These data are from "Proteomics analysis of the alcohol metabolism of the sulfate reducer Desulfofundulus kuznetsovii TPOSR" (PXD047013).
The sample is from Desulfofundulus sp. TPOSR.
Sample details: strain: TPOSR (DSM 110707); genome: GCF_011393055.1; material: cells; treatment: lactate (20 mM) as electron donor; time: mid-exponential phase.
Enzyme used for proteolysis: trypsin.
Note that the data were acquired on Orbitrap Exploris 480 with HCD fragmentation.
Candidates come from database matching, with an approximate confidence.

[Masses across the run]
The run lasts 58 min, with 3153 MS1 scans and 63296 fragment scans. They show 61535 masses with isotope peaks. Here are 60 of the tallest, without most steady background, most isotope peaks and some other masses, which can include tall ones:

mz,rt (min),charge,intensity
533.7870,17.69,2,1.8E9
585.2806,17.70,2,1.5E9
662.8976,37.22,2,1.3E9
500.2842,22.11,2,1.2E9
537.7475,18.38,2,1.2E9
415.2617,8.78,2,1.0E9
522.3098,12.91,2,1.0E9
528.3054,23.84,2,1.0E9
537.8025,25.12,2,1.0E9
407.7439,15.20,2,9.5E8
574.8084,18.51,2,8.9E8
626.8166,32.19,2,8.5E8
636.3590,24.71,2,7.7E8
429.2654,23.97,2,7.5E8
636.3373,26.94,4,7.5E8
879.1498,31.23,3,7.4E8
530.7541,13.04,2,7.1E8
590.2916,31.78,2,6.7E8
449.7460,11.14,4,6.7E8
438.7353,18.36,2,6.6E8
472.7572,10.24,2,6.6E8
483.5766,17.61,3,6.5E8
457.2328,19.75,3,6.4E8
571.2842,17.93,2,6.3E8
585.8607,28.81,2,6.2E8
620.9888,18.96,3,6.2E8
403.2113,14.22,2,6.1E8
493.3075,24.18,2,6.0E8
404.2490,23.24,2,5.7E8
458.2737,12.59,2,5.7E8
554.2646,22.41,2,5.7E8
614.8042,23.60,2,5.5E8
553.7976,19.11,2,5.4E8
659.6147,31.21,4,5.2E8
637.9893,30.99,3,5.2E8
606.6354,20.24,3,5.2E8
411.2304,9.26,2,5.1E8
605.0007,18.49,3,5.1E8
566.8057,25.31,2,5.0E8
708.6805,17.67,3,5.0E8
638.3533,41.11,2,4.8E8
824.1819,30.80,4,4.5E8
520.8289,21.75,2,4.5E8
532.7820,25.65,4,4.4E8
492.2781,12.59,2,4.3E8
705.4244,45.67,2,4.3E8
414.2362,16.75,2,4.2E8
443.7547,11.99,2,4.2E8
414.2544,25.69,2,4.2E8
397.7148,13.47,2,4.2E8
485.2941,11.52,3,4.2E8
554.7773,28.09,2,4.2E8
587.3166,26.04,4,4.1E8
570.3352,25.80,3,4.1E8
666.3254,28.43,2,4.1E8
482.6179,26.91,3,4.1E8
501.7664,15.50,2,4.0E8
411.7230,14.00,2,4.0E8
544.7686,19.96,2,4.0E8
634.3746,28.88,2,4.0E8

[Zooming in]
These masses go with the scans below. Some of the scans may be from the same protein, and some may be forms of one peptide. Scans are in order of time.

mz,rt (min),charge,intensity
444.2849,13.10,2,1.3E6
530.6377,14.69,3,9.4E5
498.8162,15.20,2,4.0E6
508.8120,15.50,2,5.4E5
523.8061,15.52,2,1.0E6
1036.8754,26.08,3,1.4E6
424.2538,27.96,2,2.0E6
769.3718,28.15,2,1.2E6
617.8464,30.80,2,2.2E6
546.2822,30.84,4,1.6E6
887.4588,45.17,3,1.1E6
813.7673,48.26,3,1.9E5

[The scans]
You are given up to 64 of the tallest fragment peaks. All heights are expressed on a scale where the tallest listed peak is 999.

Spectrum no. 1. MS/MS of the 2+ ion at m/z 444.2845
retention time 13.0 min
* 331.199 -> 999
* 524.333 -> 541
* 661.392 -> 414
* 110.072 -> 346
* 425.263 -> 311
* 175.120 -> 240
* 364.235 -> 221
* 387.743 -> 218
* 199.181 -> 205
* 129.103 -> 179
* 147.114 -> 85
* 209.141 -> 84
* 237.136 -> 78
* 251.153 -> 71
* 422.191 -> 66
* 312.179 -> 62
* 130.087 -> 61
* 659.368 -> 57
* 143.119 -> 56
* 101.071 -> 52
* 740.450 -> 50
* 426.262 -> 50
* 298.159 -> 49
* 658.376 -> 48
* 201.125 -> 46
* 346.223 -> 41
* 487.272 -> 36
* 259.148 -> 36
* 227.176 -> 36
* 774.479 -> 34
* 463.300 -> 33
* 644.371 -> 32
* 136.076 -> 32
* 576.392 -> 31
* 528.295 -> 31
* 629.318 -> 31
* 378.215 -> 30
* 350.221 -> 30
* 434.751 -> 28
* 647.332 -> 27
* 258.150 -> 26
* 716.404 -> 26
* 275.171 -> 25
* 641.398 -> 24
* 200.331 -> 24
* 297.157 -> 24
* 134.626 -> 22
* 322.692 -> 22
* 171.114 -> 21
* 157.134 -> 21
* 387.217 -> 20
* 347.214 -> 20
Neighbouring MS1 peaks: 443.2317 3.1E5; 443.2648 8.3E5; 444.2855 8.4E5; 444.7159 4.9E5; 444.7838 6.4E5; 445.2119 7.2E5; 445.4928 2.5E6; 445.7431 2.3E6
Plausible peptides:
1. LLHVLHR [98%]
Assigned peaks: 331.199 = y5++, 524.333 = y4, 661.392 = y5, 110.072 = imm(H), 425.263 = y3, 175.120 = y1, 364.235 = b3, 387.743 = y6++, 199.181 = a2, 209.141 = int. HV-CO, 237.136 = int. HV, 251.153 = int. LH, 312.179 = y2, 346.223 = b3-H2O, 227.176 = b2, 774.479 = y6, 463.300 = b4, 644.371 = y5-NH3, 576.392 = b5, 350.221 = int. LHV

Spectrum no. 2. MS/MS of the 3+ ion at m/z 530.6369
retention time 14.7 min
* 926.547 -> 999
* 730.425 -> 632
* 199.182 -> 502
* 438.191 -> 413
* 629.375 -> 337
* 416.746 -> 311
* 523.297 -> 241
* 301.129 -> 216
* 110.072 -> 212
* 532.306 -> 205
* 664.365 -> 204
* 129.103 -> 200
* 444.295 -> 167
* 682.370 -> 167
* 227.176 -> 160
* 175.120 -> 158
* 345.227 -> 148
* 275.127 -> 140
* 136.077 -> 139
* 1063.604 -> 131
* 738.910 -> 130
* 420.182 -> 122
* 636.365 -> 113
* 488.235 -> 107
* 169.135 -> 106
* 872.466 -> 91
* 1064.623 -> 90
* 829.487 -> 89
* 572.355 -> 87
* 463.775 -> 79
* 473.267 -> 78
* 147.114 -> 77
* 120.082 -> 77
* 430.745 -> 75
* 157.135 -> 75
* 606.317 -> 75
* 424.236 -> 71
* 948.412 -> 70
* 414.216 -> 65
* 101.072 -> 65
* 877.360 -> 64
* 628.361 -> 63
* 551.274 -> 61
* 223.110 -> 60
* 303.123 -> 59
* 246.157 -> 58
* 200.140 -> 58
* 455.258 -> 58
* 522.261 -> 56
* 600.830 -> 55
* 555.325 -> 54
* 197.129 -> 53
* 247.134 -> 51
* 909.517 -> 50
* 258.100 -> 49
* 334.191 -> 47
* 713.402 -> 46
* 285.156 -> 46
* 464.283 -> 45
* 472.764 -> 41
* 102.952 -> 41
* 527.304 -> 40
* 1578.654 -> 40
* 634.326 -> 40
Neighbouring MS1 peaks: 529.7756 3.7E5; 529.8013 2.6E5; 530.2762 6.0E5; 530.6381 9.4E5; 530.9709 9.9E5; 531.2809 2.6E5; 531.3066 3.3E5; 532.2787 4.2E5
Plausible peptides:
1. LLYHHPVTGQVVAR [99%]
Assigned peaks: 926.547 = y9, 730.425 = y7, 199.182 = a2, 438.191 = int. YHH, 629.375 = y6, 523.297 = y10-H2O++, 301.129 = int. YH, 110.072 = imm(H), 532.306 = y10++, 664.365 = b5, 444.295 = y4, 682.370 = y12++, 227.176 = b2, 175.120 = y1, 345.227 = y3, 275.127 = int. HH, 136.077 = imm(Y), 1063.604 = y10, 738.910 = y13++, 636.365 = a5, 169.135 = int. PV-CO, 829.487 = y8, 572.355 = y5, 463.775 = y9++, 430.745 = b7++, 414.216 = int. LYH, 101.072 = imm(Q), 551.274 = int. LYHH, 246.157 = y2, 455.258 = y9-NH3++, 600.830 = y11++, 555.325 = y5-NH3, 197.129 = int. PV, 247.134 = int. HH-CO, 909.517 = y9-NH3, 334.191 = int. HPV, 713.402 = y7-NH3, 285.156 = int. GQV, 527.304 = b4

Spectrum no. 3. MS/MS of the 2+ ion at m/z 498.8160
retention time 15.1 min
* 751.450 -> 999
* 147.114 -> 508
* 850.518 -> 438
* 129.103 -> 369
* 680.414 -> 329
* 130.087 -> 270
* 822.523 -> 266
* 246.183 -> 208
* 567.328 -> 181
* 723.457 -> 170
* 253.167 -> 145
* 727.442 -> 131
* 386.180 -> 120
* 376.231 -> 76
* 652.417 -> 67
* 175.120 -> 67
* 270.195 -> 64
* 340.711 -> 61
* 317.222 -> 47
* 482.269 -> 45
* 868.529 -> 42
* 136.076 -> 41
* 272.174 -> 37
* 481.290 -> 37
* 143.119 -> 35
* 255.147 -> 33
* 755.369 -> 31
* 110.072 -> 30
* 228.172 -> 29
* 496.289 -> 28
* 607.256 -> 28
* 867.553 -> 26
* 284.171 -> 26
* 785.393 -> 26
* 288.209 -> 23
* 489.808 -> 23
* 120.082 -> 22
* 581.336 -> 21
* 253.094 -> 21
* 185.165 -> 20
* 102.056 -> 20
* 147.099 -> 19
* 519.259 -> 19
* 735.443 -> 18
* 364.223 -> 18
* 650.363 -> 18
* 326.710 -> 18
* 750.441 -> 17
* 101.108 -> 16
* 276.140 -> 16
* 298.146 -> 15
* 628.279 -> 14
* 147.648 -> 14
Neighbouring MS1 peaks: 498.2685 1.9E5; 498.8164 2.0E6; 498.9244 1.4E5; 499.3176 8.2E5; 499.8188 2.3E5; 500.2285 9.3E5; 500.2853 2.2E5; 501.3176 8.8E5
Plausible peptides:
1. LRPEALAVK [99%]
Assigned peaks: 751.450 = b7, 147.114 = y1, 850.518 = b8, 129.103 = y1-H2O, 680.414 = b6, 130.087 = y1-NH3, 822.523 = a8, 246.183 = y2, 567.328 = b5, 723.457 = a7, 253.167 = b2-NH3, 727.442 = y7, 376.231 = b7++, 652.417 = a6, 270.195 = b2, 340.711 = b6++, 317.222 = y3, 228.172 = y2-H2O, 496.289 = b4, 284.171 = b5++, 489.808 = precursor-H2O++, 581.336 = int. PEALAV, 102.056 = imm(E), 364.223 = y7++, 101.108 = imm(K)

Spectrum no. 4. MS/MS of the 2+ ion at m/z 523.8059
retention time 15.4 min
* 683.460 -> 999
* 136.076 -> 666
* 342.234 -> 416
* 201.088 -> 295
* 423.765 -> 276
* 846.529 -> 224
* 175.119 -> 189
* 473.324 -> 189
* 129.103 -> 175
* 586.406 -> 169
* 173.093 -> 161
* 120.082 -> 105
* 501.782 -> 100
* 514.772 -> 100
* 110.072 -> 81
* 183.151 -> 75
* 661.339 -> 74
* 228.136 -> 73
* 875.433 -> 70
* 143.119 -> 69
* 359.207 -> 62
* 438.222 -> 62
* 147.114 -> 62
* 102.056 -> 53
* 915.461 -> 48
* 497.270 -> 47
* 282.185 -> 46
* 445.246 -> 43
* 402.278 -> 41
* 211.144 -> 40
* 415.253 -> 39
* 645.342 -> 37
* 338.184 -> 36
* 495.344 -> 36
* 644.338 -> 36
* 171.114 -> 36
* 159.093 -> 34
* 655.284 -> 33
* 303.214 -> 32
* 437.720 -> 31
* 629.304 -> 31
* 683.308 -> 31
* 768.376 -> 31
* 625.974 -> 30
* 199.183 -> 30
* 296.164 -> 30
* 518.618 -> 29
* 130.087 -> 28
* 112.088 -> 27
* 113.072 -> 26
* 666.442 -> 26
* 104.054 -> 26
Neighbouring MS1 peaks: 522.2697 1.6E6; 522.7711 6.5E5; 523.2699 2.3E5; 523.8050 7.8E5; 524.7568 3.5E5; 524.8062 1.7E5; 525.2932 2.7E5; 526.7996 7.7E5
Plausible peptides:
1. AEYPLAVKR [99%]
Assigned peaks: 683.460 = y6, 136.076 = imm(Y), 342.234 = y6++, 201.088 = b2, 423.765 = y7++, 846.529 = y7, 175.119 = y1, 473.324 = y4, 586.406 = y5, 173.093 = a2, 183.151 = int. PL-CO, 143.119 = int. AV-CO, 102.056 = imm(E), 282.185 = int. PLA, 445.246 = int. YPLA, 211.144 = int. PL, 415.253 = y7-NH3++, 171.114 = int. AV, 303.214 = y2, 112.088 = imm(R-NH3)

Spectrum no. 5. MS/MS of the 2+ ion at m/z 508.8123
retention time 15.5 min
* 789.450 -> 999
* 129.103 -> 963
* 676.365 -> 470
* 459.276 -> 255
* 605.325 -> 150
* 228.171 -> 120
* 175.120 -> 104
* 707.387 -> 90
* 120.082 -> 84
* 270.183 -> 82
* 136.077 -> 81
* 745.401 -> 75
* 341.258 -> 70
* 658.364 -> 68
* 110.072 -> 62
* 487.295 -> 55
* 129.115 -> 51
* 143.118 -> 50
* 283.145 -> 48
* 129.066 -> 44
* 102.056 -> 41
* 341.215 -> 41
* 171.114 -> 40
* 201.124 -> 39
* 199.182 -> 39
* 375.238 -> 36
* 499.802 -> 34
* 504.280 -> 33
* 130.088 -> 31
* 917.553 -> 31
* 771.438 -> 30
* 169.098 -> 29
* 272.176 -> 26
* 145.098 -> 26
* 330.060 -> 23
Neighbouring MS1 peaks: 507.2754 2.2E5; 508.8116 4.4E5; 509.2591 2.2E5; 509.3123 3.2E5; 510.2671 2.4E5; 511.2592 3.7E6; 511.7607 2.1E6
Plausible peptides:
1. VKLATELSR [99%]
Assigned peaks: 789.450 = y7, 676.365 = y6, 459.276 = y8++, 605.325 = y5, 228.171 = b2, 175.120 = y1, 341.258 = b3, 658.364 = y6-H2O, 129.115 = imm(R), 102.056 = imm(E), 201.124 = int. LS, 375.238 = y3, 499.802 = precursor-H2O++, 504.280 = y4, 917.553 = y8, 771.438 = y7-H2O

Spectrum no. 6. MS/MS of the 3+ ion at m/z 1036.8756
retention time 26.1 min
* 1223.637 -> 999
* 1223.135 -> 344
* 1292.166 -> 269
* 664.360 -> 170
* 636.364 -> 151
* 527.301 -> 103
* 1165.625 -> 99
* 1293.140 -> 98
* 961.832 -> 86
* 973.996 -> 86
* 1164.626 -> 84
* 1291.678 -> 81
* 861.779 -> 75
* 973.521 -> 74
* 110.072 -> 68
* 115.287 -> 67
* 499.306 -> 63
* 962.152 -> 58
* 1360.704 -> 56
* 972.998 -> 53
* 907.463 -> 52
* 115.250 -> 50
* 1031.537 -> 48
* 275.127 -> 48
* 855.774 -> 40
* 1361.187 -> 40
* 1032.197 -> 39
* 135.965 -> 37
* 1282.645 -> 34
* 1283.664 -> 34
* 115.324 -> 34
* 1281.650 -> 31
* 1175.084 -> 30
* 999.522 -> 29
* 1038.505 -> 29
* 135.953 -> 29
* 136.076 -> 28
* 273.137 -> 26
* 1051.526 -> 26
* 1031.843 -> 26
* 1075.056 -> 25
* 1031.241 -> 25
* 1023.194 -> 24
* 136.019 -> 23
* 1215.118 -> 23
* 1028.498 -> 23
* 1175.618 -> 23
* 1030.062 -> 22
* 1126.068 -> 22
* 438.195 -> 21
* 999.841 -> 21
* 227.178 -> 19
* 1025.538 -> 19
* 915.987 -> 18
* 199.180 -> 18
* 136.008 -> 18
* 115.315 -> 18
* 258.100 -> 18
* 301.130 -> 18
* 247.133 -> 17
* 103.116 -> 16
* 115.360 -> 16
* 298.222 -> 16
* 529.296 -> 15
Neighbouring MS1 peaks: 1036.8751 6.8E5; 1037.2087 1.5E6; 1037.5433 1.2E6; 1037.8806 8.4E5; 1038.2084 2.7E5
Against scan 2, the neutral mass is about 1518.72 Da heavier. Shared peaks include scan 2's b2, b4 and b5. Shifted by that mass, divided by the ion's charge: that scan's y9++ to 1223.135 (y21++ here), y10++ to 1291.678 (y22++ here).
Plausible peptides:
1. LLYHHPVTGQVVAREEDIPFYQNQVR [60%]
Assigned peaks: 1223.135 = y21++, 664.360 = b5, 636.364 = a5, 527.301 = b4, 1165.625 = y20-H2O++, 1164.626 = y9, 1291.678 = y22++, 110.072 = imm(H), 499.306 = a4, 972.998 = b17++, 1282.645 = y22-H2O++, 136.076 = imm(Y), 1051.526 = y8, 227.178 = b2, 199.180 = a2

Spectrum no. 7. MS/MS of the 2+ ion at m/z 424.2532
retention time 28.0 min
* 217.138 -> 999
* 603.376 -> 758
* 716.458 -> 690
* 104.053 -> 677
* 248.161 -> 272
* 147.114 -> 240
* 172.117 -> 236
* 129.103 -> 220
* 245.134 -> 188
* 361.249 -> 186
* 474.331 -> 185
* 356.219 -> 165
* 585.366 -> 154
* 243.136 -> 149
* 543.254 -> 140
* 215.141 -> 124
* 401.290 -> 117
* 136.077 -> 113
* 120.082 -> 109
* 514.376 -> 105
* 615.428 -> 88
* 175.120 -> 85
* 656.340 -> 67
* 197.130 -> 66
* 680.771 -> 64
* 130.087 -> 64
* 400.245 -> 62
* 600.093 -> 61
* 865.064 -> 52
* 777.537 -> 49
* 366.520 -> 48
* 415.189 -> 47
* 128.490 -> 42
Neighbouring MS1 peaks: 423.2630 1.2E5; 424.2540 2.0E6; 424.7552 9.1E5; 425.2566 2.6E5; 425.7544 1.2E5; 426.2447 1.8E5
Plausible peptides:
1. MLELLTK [99%]
Assigned peaks: 217.138 = a2, 603.376 = y5, 716.458 = y6, 104.053 = imm(M), 248.161 = y2, 147.114 = y1, 129.103 = y1-H2O, 245.134 = b2, 361.249 = y3, 474.331 = y4, 356.219 = int. LEL, 585.366 = y5-H2O, 243.136 = int. LE, 215.141 = int. LT, 197.130 = int. LT-H2O, 130.087 = y1-NH3

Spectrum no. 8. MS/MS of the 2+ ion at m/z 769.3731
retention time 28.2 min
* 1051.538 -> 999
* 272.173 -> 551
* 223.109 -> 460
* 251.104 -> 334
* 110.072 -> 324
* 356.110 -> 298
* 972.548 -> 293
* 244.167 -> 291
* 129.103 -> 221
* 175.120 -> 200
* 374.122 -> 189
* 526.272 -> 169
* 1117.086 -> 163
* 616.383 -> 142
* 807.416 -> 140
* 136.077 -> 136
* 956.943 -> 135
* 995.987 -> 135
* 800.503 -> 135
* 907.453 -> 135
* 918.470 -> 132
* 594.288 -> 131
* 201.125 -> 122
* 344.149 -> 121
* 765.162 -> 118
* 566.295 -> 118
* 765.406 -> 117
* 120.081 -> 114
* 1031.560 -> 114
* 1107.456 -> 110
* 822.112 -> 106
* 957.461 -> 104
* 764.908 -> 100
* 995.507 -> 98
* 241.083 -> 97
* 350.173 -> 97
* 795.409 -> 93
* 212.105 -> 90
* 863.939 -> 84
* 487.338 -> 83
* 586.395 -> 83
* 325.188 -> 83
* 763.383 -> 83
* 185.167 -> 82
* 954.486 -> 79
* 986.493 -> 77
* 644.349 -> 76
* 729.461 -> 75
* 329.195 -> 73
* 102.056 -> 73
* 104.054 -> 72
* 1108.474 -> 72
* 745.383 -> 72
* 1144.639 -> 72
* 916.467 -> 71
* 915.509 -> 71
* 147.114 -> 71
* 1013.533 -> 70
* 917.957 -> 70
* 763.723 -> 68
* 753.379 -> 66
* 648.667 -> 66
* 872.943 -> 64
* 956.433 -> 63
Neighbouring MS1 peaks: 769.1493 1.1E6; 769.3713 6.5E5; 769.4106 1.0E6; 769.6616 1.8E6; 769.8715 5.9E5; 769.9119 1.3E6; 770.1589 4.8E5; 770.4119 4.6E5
Plausible peptides:
1. EEDIPFYQNQVR [99%]
Assigned peaks: 1051.538 = y8, 356.110 = b3-H2O, 175.120 = y1, 374.122 = b3, 526.272 = y8++, 807.416 = y6, 136.077 = imm(Y), 120.081 = imm(F), 241.083 = b2-H2O, 954.486 = y7, 644.349 = y5, 102.056 = a1

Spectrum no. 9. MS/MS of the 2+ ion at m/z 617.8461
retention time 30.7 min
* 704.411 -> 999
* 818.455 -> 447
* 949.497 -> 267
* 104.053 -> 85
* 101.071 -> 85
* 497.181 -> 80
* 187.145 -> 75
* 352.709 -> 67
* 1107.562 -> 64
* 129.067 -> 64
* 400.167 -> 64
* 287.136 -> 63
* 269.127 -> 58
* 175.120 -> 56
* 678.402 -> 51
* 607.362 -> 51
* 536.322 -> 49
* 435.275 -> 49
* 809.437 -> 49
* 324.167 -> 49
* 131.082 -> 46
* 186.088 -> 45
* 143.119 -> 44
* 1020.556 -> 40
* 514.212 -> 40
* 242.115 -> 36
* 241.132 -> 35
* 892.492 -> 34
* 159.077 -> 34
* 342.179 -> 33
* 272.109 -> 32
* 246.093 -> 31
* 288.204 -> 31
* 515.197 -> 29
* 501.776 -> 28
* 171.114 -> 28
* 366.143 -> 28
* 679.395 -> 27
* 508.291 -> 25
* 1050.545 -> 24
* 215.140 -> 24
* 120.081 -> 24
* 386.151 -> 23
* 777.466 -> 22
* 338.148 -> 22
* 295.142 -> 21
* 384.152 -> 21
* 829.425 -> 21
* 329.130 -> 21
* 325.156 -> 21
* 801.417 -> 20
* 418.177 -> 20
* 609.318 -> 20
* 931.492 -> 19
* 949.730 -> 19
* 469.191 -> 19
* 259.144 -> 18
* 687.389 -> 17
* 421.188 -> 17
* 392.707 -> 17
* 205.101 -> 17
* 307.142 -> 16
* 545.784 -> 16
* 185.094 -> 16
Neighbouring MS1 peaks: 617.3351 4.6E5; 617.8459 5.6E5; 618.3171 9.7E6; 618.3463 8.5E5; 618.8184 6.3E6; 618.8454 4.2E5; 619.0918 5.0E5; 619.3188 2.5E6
Plausible peptides:
1. TLQDVGLGYIR [90%]
Assigned peaks: 101.071 = imm(Q), 187.145 = a2, 175.120 = y1, 678.402 = y6, 1020.556 = y9, 892.492 = y8, 288.204 = y2, 501.776 = y9-H2O++, 508.291 = y4, 215.140 = b2, 777.466 = y7
Looks chimeric with: GAGTMNPATFLR/2 at m/z 618.32, with 129.067 = b2, 186.088 = b3, 287.136 = b4, 418.177 = b5, 435.275 = y3, 536.322 = y4, 607.362 = y5, 704.411 = y6, 818.455 = y7, 949.497 = y8, 1050.545 = y9, 1107.562 = y10

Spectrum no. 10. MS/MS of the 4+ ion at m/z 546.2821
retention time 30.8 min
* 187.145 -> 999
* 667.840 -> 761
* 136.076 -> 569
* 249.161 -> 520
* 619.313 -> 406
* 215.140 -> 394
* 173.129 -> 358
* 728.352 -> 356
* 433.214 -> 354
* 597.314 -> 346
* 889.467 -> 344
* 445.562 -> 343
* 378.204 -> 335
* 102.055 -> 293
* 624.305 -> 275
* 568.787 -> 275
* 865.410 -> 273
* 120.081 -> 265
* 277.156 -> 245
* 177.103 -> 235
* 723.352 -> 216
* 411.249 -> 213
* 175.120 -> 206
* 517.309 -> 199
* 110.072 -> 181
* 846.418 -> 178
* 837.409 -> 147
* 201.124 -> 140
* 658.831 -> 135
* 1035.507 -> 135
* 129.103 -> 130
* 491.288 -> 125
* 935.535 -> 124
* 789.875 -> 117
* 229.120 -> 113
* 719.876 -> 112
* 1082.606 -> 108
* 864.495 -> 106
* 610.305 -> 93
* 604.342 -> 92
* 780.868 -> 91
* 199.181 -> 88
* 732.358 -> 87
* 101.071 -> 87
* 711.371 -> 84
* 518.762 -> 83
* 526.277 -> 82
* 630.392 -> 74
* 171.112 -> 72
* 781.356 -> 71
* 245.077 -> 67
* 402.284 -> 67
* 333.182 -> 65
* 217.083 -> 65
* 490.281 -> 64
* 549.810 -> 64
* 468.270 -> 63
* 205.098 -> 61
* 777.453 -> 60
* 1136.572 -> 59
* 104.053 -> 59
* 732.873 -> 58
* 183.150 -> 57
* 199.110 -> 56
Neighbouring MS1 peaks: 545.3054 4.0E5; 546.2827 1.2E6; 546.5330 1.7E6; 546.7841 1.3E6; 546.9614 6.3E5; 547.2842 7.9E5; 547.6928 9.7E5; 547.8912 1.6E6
Plausible peptides:
1. TLYILDEPTTGLHMADVHR [99%]
Assigned peaks: 187.145 = a2, 667.840 = y12++, 136.076 = imm(Y), 249.161 = int. LY-CO, 619.313 = y11++, 215.140 = b2, 728.352 = y6, 433.214 = y7++, 597.314 = y5, 445.562 = y12+++, 378.204 = b3, 102.055 = imm(E), 568.787 = y10++, 865.410 = y7, 277.156 = int. LY, 723.352 = y13-H2O++, 411.249 = y3, 175.120 = y1, 110.072 = imm(H), 846.418 = y15++, 837.409 = y15-H2O++, 201.124 = int. LD-CO, 658.831 = y12-H2O++, 491.288 = b4, 789.875 = y14++, 229.120 = int. LD, 610.305 = y11-H2O++, 780.868 = y14-H2O++, 732.358 = y13++, 526.277 = y4, 171.112 = int. GL, 781.356 = y14-NH3++, 245.077 = int. DE, 217.083 = int. DE-CO, 1136.572 = y10, 104.053 = imm(M), 199.110 = int. PT

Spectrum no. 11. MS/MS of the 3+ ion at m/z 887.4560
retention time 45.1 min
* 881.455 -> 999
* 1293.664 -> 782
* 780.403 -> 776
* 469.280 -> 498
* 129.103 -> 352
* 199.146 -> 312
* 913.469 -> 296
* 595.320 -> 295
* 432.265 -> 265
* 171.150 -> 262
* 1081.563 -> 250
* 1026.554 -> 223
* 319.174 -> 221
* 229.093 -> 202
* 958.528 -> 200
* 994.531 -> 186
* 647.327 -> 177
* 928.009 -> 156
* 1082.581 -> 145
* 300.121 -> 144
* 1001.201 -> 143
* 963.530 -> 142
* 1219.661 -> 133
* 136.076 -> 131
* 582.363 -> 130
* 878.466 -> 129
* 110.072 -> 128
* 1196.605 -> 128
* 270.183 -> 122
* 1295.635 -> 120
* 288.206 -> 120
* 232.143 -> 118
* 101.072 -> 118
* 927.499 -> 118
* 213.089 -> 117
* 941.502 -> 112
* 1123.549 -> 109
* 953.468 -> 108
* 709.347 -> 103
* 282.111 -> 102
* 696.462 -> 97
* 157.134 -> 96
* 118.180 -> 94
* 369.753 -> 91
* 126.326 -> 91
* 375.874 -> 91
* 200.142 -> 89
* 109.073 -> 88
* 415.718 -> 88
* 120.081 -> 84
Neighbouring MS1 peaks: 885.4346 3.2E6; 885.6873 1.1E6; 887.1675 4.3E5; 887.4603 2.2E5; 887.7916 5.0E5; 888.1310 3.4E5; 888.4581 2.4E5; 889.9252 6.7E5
Plausible peptides:
1. VVAQGTLEDILNNPDSITGQYLSGR [99%]
Assigned peaks: 881.455 = y8, 1293.664 = y12, 780.403 = y7, 199.146 = b2, 913.469 = b9, 595.320 = y5, 432.265 = y4, 171.150 = a2, 1081.563 = y10, 1026.554 = b10, 319.174 = y3, 229.093 = int. NN, 994.531 = y9, 647.327 = y12++, 300.121 = int. PDS, 136.076 = imm(Y), 1196.605 = y11, 270.183 = b3, 232.143 = y2, 101.072 = imm(Q), 213.089 = int. PD, 1123.549 = y21-NH3++, 282.111 = int. PDS-H2O

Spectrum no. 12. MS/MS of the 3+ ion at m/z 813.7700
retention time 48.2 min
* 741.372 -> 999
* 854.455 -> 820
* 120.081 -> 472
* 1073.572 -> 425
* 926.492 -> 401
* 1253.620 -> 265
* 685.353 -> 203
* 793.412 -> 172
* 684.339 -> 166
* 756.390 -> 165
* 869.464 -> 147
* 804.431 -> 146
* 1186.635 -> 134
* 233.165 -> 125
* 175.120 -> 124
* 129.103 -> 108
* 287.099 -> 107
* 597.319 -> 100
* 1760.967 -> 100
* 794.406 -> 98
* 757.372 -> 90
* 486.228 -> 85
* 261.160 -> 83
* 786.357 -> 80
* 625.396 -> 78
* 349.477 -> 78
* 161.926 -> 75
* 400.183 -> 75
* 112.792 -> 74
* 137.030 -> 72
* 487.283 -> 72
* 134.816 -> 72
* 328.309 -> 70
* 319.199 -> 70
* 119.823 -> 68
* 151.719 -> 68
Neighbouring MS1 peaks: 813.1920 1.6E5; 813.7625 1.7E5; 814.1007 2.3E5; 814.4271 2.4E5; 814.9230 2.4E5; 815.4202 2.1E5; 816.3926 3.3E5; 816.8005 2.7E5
Plausible peptides:
1. KAVADAEALGFLGDNILGSGFAFR [90%]
Assigned peaks: 741.372 = y7, 854.455 = y8, 120.081 = imm(F), 1073.572 = b11, 926.492 = b10, 1253.620 = y12, 685.353 = b7, 793.412 = b16++, 684.339 = y6, 756.390 = b8, 869.464 = b9, 1186.635 = b12, 233.165 = int. FL-CO, 175.120 = y1, 287.099 = int. GDN, 597.319 = y5, 261.160 = int. FL, 400.183 = int. LGDN

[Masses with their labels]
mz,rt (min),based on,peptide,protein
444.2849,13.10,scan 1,LLHVLHR,uvrA
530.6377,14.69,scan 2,LLYHHPVTGQVVAR,NADH-quinone oxidoreductase subunit F (A0A1M6KRM0)
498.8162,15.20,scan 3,LRPEALAVK,uvrA
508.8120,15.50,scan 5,VKLATELSR,uvrA
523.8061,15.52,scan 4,AEYPLAVKR,NADH-quinone oxidoreductase subunit F (A0A1M6KRM0)
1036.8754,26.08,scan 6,LLYHHPVTGQVVAREEDIPFYQNQVR (uncertain),"NADH-quinone oxidoreductase subunit F (A0A1M6KRM0), if the peptide is right"
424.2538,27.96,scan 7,MLELLTK,NADH-quinone oxidoreductase subunit F (A0A1M6KRM0)
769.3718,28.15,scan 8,EEDIPFYQNQVR,NADH-quinone oxidoreductase subunit F (A0A1M6KRM0)
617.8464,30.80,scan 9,TLQDVGLGYIR,uvrA
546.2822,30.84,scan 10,TLYILDEPTTGLHMADVHR,uvrA
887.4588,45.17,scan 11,VVAQGTLEDILNNPDSITGQYLSGR,uvrA
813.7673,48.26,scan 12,KAVADAEALGFLGDNILGSGFAFR,NADH-quinone oxidoreductase subunit F (A0A1M6KRM0)

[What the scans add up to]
- Scans 1, 3, 5, 9, 10 and 11: 6 peptides of UvrABC system protein A (uvrA, A0A1M6C3E3, Desulfofundulus thermosubterraneus). These scans cover residues 411-419, 568-592, 807-817, 833-841 and 847-872 of its 965 residues.
- Scans 2, 4, 7, 8 and 12: 5 peptides of NADH-quinone oxidoreductase subunit F (SAMN02745219_02957, A0A1M6KRM0, Desulfofundulus thermosubterraneus). These scans cover residues 121-146, 267-275, 278-301 and 497-503 of its 626 residues. Scan 6 may belong here too.